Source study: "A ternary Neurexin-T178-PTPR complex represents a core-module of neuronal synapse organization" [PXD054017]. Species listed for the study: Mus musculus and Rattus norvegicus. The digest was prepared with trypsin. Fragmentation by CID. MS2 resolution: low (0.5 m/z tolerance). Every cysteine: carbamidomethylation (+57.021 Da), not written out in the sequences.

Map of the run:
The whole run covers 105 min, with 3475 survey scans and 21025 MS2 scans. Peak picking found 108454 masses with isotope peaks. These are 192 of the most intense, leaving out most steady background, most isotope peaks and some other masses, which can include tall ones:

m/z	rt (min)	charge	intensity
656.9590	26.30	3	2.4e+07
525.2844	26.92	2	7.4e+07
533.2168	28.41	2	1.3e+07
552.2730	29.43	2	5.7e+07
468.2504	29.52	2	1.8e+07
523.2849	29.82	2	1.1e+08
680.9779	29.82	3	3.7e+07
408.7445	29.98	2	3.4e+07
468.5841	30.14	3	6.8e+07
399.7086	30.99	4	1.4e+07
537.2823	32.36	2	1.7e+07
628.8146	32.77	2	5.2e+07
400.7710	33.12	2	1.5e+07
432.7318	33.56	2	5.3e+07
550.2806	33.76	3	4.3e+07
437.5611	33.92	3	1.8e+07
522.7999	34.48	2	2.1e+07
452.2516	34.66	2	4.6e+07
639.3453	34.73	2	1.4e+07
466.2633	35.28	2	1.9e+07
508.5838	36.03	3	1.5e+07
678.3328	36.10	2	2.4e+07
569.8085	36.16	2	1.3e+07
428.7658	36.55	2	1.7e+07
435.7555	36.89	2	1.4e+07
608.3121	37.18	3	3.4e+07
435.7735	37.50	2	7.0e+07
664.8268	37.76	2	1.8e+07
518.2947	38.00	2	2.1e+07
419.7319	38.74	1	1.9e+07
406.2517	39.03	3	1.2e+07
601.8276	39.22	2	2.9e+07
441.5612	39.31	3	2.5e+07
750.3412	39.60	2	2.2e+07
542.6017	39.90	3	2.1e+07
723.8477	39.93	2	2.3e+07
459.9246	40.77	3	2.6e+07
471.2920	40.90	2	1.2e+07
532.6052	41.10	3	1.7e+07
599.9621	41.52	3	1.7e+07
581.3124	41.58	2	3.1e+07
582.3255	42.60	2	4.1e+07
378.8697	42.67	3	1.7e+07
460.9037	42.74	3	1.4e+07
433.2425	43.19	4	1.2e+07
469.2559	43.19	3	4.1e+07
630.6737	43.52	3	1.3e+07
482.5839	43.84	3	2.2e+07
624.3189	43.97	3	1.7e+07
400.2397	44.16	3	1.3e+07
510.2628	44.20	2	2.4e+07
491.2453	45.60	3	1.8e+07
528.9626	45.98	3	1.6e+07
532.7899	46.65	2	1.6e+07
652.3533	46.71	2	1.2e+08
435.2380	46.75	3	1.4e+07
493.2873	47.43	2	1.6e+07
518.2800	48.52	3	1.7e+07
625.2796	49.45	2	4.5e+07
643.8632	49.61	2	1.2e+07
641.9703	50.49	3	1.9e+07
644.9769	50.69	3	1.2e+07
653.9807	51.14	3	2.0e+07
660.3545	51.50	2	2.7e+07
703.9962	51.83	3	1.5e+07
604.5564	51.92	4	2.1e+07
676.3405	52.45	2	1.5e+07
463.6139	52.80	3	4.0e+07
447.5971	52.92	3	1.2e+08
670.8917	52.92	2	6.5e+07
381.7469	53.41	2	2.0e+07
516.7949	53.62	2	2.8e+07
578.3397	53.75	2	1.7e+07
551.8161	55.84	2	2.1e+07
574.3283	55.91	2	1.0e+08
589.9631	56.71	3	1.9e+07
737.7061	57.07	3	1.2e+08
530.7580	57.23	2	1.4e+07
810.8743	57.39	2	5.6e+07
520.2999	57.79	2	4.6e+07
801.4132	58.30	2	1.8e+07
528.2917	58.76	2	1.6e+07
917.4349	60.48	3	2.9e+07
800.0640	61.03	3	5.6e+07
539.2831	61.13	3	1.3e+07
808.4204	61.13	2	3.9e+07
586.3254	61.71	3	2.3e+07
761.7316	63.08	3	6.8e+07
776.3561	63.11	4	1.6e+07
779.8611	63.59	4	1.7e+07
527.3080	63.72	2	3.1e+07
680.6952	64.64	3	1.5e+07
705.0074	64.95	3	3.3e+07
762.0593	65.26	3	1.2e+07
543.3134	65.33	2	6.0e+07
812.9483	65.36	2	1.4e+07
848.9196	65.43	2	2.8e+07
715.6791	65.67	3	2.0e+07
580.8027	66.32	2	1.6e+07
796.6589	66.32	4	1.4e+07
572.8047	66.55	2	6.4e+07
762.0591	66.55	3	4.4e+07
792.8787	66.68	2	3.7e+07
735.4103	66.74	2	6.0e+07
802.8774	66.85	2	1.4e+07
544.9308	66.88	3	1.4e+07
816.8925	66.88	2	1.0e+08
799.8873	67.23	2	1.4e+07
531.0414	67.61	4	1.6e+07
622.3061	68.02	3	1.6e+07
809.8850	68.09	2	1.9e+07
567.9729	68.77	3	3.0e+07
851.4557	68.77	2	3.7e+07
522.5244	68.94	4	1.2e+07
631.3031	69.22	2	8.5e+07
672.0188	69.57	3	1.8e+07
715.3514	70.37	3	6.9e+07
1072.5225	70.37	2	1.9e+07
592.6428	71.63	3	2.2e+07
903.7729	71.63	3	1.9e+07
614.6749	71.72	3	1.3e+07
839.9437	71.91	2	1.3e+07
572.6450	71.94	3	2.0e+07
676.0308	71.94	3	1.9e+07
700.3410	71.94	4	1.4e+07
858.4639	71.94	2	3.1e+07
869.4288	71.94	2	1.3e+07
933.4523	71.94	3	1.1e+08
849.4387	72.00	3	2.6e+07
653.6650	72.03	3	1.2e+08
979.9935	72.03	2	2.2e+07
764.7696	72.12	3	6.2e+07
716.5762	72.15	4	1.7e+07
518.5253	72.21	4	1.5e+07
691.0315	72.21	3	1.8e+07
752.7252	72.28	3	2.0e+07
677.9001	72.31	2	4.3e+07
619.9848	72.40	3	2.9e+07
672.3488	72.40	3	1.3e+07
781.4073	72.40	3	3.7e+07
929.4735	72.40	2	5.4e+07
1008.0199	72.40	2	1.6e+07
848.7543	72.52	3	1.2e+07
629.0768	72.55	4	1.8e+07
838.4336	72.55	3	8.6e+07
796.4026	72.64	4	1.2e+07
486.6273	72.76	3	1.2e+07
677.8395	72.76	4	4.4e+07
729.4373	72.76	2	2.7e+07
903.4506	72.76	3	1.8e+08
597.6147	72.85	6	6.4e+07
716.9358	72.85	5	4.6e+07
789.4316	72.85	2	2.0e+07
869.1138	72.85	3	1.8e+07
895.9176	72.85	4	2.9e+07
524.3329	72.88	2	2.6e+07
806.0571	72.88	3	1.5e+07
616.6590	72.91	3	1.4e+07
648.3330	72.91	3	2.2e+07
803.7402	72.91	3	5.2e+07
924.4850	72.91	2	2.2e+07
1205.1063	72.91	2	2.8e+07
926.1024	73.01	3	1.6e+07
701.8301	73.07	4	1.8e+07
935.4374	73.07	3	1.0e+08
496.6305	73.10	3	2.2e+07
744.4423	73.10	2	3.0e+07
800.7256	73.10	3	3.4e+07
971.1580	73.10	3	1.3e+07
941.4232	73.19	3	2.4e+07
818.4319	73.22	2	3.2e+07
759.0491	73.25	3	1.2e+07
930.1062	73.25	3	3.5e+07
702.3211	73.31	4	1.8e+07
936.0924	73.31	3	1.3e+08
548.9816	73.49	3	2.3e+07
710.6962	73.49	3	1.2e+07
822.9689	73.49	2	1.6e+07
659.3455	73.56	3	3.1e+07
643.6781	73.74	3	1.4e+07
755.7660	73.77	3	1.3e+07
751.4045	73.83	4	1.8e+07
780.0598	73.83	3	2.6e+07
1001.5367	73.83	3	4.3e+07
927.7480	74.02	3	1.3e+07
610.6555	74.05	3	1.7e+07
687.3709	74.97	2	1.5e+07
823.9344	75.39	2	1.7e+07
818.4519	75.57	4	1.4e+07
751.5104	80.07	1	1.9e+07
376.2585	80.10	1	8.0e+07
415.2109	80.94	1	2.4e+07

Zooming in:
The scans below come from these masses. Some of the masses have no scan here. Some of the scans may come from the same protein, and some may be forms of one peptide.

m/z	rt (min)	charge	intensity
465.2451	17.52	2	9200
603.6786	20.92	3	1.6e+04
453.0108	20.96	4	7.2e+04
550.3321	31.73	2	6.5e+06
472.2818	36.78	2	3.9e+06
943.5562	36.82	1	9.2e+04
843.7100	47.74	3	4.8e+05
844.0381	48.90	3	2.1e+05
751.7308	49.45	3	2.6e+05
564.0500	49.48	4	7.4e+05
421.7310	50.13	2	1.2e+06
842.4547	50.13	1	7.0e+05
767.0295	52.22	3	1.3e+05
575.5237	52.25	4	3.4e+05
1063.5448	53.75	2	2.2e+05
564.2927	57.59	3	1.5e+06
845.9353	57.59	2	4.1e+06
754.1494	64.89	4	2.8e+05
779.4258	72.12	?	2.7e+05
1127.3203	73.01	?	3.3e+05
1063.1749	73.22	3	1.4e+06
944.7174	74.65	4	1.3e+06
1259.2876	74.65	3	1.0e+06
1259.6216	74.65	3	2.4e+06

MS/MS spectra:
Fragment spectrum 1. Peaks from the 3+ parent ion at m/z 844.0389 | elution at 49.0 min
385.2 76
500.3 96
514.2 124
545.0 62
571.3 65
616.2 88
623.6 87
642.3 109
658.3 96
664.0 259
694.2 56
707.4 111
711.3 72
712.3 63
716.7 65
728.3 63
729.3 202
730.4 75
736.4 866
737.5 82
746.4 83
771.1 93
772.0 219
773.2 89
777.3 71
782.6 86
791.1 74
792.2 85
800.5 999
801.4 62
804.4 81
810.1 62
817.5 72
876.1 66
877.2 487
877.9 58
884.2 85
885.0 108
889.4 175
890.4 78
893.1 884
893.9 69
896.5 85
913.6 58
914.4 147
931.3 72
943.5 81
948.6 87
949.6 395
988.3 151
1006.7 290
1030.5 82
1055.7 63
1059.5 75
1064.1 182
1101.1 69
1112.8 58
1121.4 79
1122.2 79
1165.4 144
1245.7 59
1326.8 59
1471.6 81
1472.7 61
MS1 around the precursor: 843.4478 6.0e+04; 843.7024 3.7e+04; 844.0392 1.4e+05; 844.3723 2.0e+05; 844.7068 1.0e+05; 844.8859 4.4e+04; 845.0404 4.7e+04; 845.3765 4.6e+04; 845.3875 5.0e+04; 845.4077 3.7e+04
Top candidate: SNSDNN[Deamidated]LNAGAPEWAVCSAATSHR
Estimated confidence: low
Runners-up: SNSDN[Deamidated]NLNAGAPEWAVCSAATSHR [low]
Localization is not certain.
From: SH3 and multiple ankyrin repeat domains protein 2 (Shank2, Q80Z38, Mus musculus)
Peak annotations (first sequence): y4 500.3 | y5 571.3 | b6-NH3 616.2 | y6 642.3 | y7-H2O 711.3 | b7-H2O 728.3 | y7 729.3 | y7 M+1 730.4 | y13²⁺ or b14²⁺ 736.4 | b7 746.4 | y14²⁺ or b15²⁺ 772.0 | y15²⁺ 800.5 | y8 889.4 | y8 M+1 890.4 | y17²⁺ 893.1 | b9 931.3 | y18²⁺ 949.6 | b10 988.3 | y20²⁺ 1064.1 | y21²⁺ 1121.4 | y22²⁺ 1165.4 | y11 1245.7 | y13 or b14 1471.6

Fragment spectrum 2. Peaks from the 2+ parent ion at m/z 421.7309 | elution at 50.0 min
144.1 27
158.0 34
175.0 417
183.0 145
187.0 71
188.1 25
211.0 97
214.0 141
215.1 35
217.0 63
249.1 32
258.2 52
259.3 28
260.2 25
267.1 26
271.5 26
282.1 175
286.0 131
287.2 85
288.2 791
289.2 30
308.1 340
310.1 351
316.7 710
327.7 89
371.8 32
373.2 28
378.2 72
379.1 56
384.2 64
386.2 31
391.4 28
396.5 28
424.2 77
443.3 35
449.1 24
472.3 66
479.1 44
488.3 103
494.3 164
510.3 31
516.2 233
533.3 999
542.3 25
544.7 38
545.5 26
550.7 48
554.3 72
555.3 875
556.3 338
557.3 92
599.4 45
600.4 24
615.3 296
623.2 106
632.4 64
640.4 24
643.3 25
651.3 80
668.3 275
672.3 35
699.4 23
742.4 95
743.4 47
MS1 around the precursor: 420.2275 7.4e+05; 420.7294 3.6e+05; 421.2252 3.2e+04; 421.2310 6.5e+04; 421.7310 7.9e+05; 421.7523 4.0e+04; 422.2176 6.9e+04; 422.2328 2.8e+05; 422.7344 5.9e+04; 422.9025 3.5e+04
Top candidate: [Gln->pyro-Glu]-QVVNMIR
Estimated confidence: fairly high
From: SH3 and multiple ankyrin repeat domains protein 2 (Shank2, Q80Z38, Mus musculus) (or a close relative)
Peak annotations: y1-NH3 158.0 | y1 175.0 | a2 183.0 | b2 211.0 | a3 282.1 | y2 288.2 | b3 310.1 | y5²⁺ 316.7 | b4 424.2 | y4-NH3 516.2 | y4 533.3 | b5 555.3 | b5 M+1 556.3 | y5-NH3 615.3 | y5 632.4 | b6-NH3 651.3 | b6 668.3

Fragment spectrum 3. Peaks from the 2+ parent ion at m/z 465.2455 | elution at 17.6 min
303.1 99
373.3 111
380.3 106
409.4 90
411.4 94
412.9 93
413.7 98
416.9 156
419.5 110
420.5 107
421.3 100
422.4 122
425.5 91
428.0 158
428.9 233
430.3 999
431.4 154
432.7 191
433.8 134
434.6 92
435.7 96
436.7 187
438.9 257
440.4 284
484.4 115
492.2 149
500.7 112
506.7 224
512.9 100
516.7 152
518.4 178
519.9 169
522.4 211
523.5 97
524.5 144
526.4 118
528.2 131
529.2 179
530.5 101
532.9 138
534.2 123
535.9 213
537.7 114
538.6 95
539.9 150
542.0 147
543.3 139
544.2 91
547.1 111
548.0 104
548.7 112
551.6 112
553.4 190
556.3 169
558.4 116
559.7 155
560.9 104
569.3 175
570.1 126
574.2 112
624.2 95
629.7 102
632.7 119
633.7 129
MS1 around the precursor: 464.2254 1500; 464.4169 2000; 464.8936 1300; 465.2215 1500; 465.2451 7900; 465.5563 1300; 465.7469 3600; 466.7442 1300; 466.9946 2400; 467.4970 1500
Top candidate: unidentified

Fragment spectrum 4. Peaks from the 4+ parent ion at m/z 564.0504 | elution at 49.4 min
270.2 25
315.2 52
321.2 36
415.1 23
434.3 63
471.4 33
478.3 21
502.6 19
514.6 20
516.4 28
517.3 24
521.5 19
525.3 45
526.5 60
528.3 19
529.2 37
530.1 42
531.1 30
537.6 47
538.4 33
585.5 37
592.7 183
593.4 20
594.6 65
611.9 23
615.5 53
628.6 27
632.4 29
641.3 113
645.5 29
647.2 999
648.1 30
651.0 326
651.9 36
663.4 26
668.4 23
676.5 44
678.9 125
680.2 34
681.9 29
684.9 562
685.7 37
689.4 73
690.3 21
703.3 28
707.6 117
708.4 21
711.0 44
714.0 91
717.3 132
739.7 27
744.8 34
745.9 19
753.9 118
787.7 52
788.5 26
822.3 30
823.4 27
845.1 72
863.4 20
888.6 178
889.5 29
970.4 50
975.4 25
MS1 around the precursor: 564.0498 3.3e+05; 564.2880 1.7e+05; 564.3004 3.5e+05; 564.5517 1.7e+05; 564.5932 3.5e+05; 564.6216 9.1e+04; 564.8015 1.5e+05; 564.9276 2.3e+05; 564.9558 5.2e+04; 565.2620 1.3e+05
Top candidate: NSLYSDCIIEDKTVVLQKK
Estimated confidence: high
From: a variant or close relative of SH3 and multiple ankyrin repeat domains protein 2 (Shank2, Q80Z38, Mus musculus)
Peak annotations: b3 315.2 | b4 478.3 | y4 516.4 | y15³⁺ 592.7 | y5 615.5 | y16-H2O³⁺ or y16-NH3³⁺ 641.3 | y16³⁺ 647.2 | y11²⁺ 651.0 | y17-H2O³⁺ 678.9 | b6 680.2 | y17³⁺ 684.9 | y12²⁺ 707.6 | y18³⁺ 714.0 | b7-H2O 822.3 | y14²⁺ 845.1 | y15²⁺ 888.6

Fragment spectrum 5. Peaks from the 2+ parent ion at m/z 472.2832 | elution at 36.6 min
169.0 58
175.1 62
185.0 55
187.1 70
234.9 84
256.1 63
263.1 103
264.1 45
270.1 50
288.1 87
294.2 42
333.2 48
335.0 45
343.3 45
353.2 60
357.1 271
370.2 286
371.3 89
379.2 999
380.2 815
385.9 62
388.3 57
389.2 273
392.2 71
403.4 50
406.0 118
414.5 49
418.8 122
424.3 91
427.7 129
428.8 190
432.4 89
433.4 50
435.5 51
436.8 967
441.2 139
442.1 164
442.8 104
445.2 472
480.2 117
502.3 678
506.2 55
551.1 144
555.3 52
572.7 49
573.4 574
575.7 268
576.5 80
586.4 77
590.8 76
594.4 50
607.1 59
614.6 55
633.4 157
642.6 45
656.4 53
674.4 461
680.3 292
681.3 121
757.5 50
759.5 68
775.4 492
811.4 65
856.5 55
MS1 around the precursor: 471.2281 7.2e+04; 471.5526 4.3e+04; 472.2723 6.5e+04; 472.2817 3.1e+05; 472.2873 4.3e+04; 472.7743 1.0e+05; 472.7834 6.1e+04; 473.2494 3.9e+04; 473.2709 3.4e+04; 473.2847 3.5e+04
Top candidate: APTTALTLR
Estimated confidence: high
From: SH3 and multiple ankyrin repeat domains protein 2 (Shank2, Q80Z38, Mus musculus)
Peak annotations: b2 169.0 | y1 175.1 | y2 288.1 | b4-H2O 353.2 | y7-H2O²⁺ 379.2 | y7²⁺ 388.3 | y3 389.2 | b5-H2O 424.3 | y8-H2O²⁺ 427.7 | y8²⁺ 436.8 | b5 442.1 | y4 502.3 | b6 555.3 | y5 573.4 | y6 674.4 | y7-H2O 757.5 | y7 775.4

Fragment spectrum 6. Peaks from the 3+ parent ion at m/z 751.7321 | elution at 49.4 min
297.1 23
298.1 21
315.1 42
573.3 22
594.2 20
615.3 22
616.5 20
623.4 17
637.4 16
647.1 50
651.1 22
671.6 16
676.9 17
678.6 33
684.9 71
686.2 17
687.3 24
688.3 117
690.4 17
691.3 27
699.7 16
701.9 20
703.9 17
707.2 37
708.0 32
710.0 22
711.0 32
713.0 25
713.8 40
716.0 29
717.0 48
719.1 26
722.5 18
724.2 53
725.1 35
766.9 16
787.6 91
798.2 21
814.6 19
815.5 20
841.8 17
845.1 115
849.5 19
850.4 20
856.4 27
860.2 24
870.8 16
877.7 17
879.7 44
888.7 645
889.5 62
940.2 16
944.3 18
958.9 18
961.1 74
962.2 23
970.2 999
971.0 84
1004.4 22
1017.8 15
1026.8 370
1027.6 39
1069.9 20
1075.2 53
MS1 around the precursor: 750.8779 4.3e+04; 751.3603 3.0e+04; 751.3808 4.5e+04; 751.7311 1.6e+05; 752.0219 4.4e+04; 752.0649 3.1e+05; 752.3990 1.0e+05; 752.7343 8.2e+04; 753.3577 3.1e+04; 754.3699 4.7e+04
Same neutral mass as scan 4, at another charge and at about the same time. Recurring here: scan 4's b3, y5, y11²⁺, y14²⁺ and y15²⁺.
Top candidate: NSLYSDCIIEDKTVVLQKK
Estimated confidence: high
From: a variant or close relative of SH3 and multiple ankyrin repeat domains protein 2 (Shank2, Q80Z38, Mus musculus)
Peak annotations: b3-H2O 297.1 | b3 315.1 | y5 615.3 | y11²⁺ 651.1 | y13²⁺ 787.6 | y7 815.5 | y14²⁺ 845.1 | y15²⁺ 888.7 | y16²⁺ 970.2 | y17²⁺ 1026.8

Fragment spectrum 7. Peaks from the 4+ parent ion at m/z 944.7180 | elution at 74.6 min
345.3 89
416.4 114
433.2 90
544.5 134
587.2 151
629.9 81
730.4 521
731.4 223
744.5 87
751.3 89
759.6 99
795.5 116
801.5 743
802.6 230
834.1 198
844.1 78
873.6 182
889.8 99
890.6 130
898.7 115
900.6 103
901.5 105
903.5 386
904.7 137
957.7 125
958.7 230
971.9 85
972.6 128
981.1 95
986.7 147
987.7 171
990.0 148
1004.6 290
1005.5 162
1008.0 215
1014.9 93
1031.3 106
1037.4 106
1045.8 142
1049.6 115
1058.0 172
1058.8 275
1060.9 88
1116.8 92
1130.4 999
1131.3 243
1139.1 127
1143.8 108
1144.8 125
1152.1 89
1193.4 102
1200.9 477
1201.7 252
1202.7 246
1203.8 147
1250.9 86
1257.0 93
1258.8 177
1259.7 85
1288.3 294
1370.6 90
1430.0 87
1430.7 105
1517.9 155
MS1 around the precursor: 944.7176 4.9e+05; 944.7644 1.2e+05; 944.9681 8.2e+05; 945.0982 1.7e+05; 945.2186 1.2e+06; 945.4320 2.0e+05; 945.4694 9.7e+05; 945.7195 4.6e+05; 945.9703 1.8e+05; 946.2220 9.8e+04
Top candidate: ADTPIEEFTPTPAFPALQYLESVDEGGVAWQAGLR
Estimated confidence: high
From: SH3 and multiple ankyrin repeat domains protein 2 (Shank2, Q80Z38, Mus musculus)
Peak annotations: y3 345.3 | y4 416.4 | y5 544.5 | y12²⁺ 629.9 | y6 730.4 | y6 M+1 731.4 | y7 801.5 | y7 M+1 802.6 | y16²⁺ 844.1 | y8 900.6 | b8 903.5 | y9 957.7 | b9 1004.6 | b9 M+1 1005.5 | b19²⁺ 1045.8 | y21²⁺ 1130.4 | y11 1143.8 | b23-H2O²⁺ 1250.9 | y12 1258.8 | b13 1370.6 | b27-H2O²⁺ 1430.0 | b14 1517.9

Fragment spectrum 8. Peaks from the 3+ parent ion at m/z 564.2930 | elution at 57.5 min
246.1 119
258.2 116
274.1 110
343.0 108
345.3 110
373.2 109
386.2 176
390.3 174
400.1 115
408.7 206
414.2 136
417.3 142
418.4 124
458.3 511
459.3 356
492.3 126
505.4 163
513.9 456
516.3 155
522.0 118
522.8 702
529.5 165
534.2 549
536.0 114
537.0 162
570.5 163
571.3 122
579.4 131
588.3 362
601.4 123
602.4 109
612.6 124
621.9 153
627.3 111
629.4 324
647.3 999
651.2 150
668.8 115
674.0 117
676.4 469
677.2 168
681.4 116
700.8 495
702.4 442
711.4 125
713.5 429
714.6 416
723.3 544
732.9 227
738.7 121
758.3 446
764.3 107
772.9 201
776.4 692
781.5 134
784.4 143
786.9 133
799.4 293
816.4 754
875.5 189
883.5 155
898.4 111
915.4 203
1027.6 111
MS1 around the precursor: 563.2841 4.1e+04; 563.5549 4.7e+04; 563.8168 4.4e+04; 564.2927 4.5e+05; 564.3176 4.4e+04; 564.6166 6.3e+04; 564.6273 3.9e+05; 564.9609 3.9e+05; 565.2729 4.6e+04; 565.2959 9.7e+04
Top candidate: TGDFLIEVNNENVVK
Estimated confidence: high
From: SH3 and multiple ankyrin repeat domains protein 2 (Shank2, Q80Z38, Mus musculus)
Peak annotations: y2 or a3 246.1 | b3 274.1 | y3 345.3 | y7²⁺ 408.7 | y8²⁺ 458.3 | y4 459.3 | b5-H2O 516.3 | y9²⁺ 522.8 | b5 534.2 | y10²⁺ 579.4 | y5 588.3 | b6 647.3 | b12²⁺ 674.0 | y6 702.4 | b13²⁺ 723.3 | b14²⁺ 772.9 | b7 776.4 | y7-NH3 799.4 | y7 816.4 | b8 875.5 | y8 915.4

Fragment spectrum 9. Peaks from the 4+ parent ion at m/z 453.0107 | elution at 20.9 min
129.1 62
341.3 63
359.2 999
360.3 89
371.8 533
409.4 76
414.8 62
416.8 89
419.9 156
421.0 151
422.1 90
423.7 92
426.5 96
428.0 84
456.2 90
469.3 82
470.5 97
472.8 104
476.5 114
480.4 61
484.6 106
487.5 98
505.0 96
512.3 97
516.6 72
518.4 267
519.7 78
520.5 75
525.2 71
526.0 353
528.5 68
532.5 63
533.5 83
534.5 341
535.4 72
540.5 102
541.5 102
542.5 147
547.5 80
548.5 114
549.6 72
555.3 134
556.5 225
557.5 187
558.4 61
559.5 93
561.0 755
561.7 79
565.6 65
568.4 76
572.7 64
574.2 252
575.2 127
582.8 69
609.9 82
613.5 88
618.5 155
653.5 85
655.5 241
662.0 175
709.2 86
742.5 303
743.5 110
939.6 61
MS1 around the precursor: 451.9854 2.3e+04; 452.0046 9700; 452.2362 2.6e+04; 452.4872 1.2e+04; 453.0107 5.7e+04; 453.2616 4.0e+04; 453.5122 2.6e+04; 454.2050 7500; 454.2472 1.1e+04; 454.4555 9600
Top candidate: KKDKPEEIVPASKPSR
Estimated confidence: high
From: SH3 and multiple ankyrin repeat domains protein 2 (Shank2, Q80Z38, Mus musculus)
Peak annotations: b2²⁺ 129.1 | y3-H2O 341.3 | y3 359.2 | y3 M+1 360.3 | y7²⁺ 371.8 | b13³⁺ or b8²⁺ 484.6 | y4 487.5 | y14³⁺ 518.4 | b9²⁺ 534.5 | y10²⁺ 542.5 | y15³⁺ 561.0 | y5 574.2 | y5 M+1 575.2 | b10²⁺ 582.8 | b11²⁺ 618.5 | y12²⁺ 655.5 | b12²⁺ 662.0 | y7 742.5 | y7 M+1 743.5

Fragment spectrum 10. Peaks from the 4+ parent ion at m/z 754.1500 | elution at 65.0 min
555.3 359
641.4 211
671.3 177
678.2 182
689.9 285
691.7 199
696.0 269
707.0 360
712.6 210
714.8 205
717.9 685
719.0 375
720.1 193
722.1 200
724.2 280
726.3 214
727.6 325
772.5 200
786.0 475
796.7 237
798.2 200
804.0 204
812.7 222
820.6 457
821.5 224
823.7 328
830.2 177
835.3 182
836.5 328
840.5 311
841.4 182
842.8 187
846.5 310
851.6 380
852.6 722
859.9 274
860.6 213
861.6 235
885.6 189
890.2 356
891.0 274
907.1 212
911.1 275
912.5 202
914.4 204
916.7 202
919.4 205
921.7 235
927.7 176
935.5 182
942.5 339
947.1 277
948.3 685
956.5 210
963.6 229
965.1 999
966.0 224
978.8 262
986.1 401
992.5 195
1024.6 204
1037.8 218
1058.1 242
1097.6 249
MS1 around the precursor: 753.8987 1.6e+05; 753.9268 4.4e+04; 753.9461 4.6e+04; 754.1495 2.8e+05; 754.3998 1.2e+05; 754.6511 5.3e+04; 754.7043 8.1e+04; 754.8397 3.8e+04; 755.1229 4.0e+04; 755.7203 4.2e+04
Top candidate: no reliable match

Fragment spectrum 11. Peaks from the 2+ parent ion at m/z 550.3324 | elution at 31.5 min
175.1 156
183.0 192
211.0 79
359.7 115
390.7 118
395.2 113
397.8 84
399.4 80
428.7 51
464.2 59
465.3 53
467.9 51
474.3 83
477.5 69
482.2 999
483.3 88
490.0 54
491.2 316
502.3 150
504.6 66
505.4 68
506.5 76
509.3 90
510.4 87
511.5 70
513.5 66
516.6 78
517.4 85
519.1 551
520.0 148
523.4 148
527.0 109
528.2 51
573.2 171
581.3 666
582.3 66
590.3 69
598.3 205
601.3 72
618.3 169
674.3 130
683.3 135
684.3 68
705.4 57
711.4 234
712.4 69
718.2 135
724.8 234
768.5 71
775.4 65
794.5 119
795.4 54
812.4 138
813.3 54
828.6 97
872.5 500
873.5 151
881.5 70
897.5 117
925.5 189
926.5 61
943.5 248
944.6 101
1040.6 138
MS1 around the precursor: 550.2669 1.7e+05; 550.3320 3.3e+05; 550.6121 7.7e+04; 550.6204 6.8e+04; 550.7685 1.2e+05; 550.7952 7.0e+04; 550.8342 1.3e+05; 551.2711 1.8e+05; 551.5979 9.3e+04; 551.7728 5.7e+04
Against scan 5, the neutral mass is about 156.10 Da heavier. Recurring here: scan 5's y1, y4, y5, y6 and y7. Moved by the same mass: that scan's b5 to 598.3 (b6 here), b6 to 711.4 (b7 here).
Top candidate: RAPTTALTLR
Estimated confidence: high
From: SH3 and multiple ankyrin repeat domains protein 2 (Shank2, Q80Z38, Mus musculus)
Peak annotations: y1 175.1 | b2-NH3 211.0 | y4 502.3 | b5-H2O 509.3 | y5 573.2 | b6-NH3 581.3 | b6-NH3 M+1 582.3 | b6 598.3 | y6 674.3 | b7 711.4 | b7 M+1 712.4 | y7 775.4 | b8-H2O 794.5 | b8 812.4 | b8 M+1 813.3 | y8 872.5 | y8 M+1 873.5 | a9 897.5 | b9 925.5 | y9 943.5 | y9 M+1 944.6

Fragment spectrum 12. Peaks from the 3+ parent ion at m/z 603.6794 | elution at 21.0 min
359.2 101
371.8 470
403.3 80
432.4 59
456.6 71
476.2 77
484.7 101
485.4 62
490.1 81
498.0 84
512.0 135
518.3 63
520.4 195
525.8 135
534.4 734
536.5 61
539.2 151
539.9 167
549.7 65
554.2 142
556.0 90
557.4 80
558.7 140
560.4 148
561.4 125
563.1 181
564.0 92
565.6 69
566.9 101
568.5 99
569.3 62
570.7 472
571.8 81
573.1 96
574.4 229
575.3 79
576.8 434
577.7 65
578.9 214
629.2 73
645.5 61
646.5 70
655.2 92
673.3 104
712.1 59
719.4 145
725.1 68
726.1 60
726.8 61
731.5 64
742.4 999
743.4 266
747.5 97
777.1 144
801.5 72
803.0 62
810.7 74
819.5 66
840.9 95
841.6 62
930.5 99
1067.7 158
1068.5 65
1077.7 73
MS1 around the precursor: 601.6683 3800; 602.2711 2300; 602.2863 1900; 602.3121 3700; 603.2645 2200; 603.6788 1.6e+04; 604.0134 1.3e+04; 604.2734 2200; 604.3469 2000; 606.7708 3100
The same neutral mass as scan 9, at another charge and at about the same time. The peaks in common include that scan's b9²⁺, y3, y5, y7 and y7²⁺.
Top candidate: KKDKPEEIVPASKPSR
Estimated confidence: high
From: SH3 and multiple ankyrin repeat domains protein 2 (Shank2, Q80Z38, Mus musculus)
Peak annotations: y3 359.2 | y7²⁺ 371.8 | b8²⁺ or b13³⁺ 484.7 | b9²⁺ 534.4 | y5 574.4 | y5 M+1 575.3 | y6 645.5 | y13²⁺ 719.4 | y7 742.4 | y7 M+1 743.4 | y14²⁺ 777.1 | y15²⁺ 840.9 | y8 841.6 | b9 1067.7 | b9 M+1 1068.5

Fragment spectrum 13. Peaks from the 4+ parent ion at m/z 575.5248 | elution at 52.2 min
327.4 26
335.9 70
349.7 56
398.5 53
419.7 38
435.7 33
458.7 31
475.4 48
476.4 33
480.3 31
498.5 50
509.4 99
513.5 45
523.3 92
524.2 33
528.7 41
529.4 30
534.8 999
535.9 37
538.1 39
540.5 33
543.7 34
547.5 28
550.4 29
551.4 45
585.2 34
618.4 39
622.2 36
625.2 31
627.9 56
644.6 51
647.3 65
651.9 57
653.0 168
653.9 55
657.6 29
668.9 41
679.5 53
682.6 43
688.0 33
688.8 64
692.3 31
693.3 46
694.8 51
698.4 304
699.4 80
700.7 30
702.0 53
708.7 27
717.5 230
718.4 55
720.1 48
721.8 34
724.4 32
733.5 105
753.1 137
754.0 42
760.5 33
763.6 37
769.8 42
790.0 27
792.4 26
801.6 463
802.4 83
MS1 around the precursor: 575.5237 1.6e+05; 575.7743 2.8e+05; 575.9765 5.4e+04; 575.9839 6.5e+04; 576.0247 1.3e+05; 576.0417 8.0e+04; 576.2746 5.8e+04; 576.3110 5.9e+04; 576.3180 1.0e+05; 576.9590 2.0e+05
Top candidate: GHIGWFPAECVEEVQCKPR
Estimated confidence: high
From: SH3 and multiple ankyrin repeat domains protein 2 (Shank2, Q80Z38, Mus musculus)
Peak annotations: y8²⁺ or a5 523.3 | y13³⁺ 534.8 | y10²⁺ 653.0 | b6 698.4 | b6 M+1 699.4 | y11²⁺ 717.5 | y12²⁺ 753.1 | y13²⁺ 801.6

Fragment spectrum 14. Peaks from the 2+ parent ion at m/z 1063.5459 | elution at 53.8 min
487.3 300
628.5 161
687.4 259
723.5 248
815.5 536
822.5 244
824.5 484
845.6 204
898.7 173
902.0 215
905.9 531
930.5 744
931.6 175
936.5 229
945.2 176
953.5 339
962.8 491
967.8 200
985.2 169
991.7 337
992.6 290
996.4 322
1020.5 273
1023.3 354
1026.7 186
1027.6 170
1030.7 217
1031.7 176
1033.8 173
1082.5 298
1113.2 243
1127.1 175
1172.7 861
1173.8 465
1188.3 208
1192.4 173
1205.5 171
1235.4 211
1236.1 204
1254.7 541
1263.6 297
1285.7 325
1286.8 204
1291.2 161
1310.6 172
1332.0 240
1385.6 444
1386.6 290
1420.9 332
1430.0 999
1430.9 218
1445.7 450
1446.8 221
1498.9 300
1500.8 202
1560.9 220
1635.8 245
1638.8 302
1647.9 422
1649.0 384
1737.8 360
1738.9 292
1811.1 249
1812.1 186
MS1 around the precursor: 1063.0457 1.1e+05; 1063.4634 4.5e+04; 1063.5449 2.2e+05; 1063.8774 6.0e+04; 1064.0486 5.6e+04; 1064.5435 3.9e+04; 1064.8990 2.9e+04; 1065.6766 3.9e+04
Top candidate: NSLYSDCIIEDKTVVLQK via the M+1 peak
Estimated confidence: high
From: a variant or close relative of SH3 and multiple ankyrin repeat domains protein 2 (Shank2, Q80Z38, Mus musculus)
Peak annotations: y4 487.3 | y6 687.4 | y12²⁺ 723.5 | y7 815.5 | y14²⁺ 824.5 | y15²⁺ 905.9 | y8 930.5 | y8 M+1 931.6 | b8-NH3 936.5 | b8 953.5 | y16²⁺ 962.8 | y10 1172.7 | y10 M+1 1173.8 | y11 1285.7 | y11 M+1 1286.8 | b11 1310.6 | y12 1445.7 | y12 M+1 1446.8 | y13 1560.9 | b14 1638.8 | y14 1647.9 | y14 M+1 1649.0 | b15 1737.8 | b15 M+1 1738.9 | y15 1811.1 | y15 M+1 1812.1

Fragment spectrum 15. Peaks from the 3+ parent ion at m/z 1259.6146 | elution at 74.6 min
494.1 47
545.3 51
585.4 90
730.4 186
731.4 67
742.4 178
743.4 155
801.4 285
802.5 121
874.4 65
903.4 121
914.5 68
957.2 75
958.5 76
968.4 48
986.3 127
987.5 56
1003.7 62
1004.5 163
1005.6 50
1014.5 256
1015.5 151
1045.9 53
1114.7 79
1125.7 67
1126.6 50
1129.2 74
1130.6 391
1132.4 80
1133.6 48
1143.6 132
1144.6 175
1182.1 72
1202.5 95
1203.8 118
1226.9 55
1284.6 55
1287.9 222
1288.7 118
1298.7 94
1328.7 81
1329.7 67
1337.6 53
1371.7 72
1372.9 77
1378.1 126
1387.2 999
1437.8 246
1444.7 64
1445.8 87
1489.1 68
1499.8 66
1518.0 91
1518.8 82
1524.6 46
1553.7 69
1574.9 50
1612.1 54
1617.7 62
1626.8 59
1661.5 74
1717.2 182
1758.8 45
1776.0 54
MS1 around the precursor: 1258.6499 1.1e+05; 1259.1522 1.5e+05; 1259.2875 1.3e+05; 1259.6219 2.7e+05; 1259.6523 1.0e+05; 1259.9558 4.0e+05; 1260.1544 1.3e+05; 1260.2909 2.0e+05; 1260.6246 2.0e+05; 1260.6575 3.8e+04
Top candidate: ADTPIEEFTPTPAFPALQYLESVDEGGVAWQ[Deamidated]AGLR
Estimated confidence: low
Runners-up: ADTPIEEFTPTPAFPALQ[Deamidated]YLESVDEGGVAWQAGLR [very low]
Localization is not certain.
From: SH3 and multiple ankyrin repeat domains protein 2 (Shank2, Q80Z38, Mus musculus), if the peptide is right
Peak annotations (first sequence): y5 545.3 | b8 903.4 | y9 958.5 | b9 1004.5 | b9 M+1 1005.6 | y21²⁺ 1130.6 | y11 1144.6 | b11 1202.5 | y24²⁺ 1287.9 | b25-H2O²⁺ 1372.9 | y26²⁺ 1387.2 | y27²⁺ 1437.8 | y14 1445.8 | b14-H2O 1499.8 | y15 1574.9 | b32²⁺ 1717.2

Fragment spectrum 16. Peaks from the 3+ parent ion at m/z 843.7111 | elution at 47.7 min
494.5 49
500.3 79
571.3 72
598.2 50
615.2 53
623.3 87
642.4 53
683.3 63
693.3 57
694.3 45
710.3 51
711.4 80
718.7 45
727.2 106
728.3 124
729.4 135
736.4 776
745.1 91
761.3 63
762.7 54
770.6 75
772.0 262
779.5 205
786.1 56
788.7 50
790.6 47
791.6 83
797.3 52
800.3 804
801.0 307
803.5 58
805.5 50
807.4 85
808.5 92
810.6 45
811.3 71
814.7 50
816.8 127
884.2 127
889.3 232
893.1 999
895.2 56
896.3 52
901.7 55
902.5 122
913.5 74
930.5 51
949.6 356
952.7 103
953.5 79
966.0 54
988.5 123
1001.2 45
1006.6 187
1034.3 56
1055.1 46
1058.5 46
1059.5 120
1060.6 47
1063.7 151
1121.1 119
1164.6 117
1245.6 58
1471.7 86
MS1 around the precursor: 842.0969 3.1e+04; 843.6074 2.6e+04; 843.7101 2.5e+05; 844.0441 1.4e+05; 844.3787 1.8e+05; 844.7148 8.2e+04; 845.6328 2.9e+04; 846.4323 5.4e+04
Top candidate: SNSDNNLNAGAPEWAVCSAATSHR
Estimated confidence: high
From: SH3 and multiple ankyrin repeat domains protein 2 (Shank2, Q80Z38, Mus musculus)
Peak annotations: y4 500.3 | y5 571.3 | b6-NH3 615.2 | y11²⁺ 623.3 | y6 642.4 | y7-H2O 711.4 | y7 729.4 | y13²⁺ 736.4 | y14²⁺ 772.0 | y15-H2O²⁺ 791.6 | y15²⁺ 800.3 | y8 889.3 | y17²⁺ 893.1 | a9 902.5 | b9-NH3 913.5 | b9 930.5 | y18²⁺ 949.6 | y9 988.5 | y19²⁺ or b20-H2O²⁺ 1006.6 | b11 1058.5 | y10 1059.5 | y10 M+1 1060.6 | y20²⁺ 1063.7 | y21²⁺ 1121.1 | y22²⁺ 1164.6 | y11 1245.6 | y13 1471.7

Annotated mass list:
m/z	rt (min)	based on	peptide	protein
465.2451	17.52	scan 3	unassigned	-
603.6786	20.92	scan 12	KKDKPEEIVPASKPSR	Shank2
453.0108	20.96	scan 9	KKDKPEEIVPASKPSR	Shank2
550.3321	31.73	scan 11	RAPTTALTLR	Shank2
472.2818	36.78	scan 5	APTTALTLR	Shank2
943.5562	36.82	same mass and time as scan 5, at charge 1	APTTALTLR	Shank2
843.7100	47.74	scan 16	SNSDNNLNAGAPEWAVCSAATSHR	Shank2
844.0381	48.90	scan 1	SNSDNN[Deamidated]LNAGAPEWAVCSAATSHR (site uncertain)	Shank2
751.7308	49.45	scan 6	NSLYSDCIIEDKTVVLQKK	a variant or close relative of Shank2
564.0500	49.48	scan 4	NSLYSDCIIEDKTVVLQKK	a variant or close relative of Shank2
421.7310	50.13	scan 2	[Gln->pyro-Glu]-QVVNMIR	Shank2 (or a close relative)
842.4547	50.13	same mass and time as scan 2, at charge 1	[Gln->pyro-Glu]-QVVNMIR	Shank2 (or a close relative)
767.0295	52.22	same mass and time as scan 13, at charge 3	GHIGWFPAECVEEVQCKPR	Shank2
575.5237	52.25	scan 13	GHIGWFPAECVEEVQCKPR	Shank2
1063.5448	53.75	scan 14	NSLYSDCIIEDKTVVLQK via the M+1 peak	a variant or close relative of Shank2
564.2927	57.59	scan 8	TGDFLIEVNNENVVK	Shank2
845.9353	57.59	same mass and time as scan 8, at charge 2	TGDFLIEVNNENVVK	Shank2
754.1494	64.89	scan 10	unassigned	-
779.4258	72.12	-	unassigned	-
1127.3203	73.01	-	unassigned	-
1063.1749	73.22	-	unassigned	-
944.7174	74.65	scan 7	ADTPIEEFTPTPAFPALQYLESVDEGGVAWQAGLR	Shank2
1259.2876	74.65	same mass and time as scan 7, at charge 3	ADTPIEEFTPTPAFPALQYLESVDEGGVAWQAGLR	Shank2
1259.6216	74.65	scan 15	ADTPIEEFTPTPAFPALQYLESVDEGGVAWQ[Deamidated]AGLR (only a guess)	Shank2, if the peptide is right

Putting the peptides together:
- Scans 1, 2, 4, 5, 6, 7, 8, 9, 11, 12, 13, 14 and 16: 10 peptides of SH3 and multiple ankyrin repeat domains protein 2 (Shank2, Q80Z38, Mus musculus) or of its close relatives. Scan 15 may belong here too.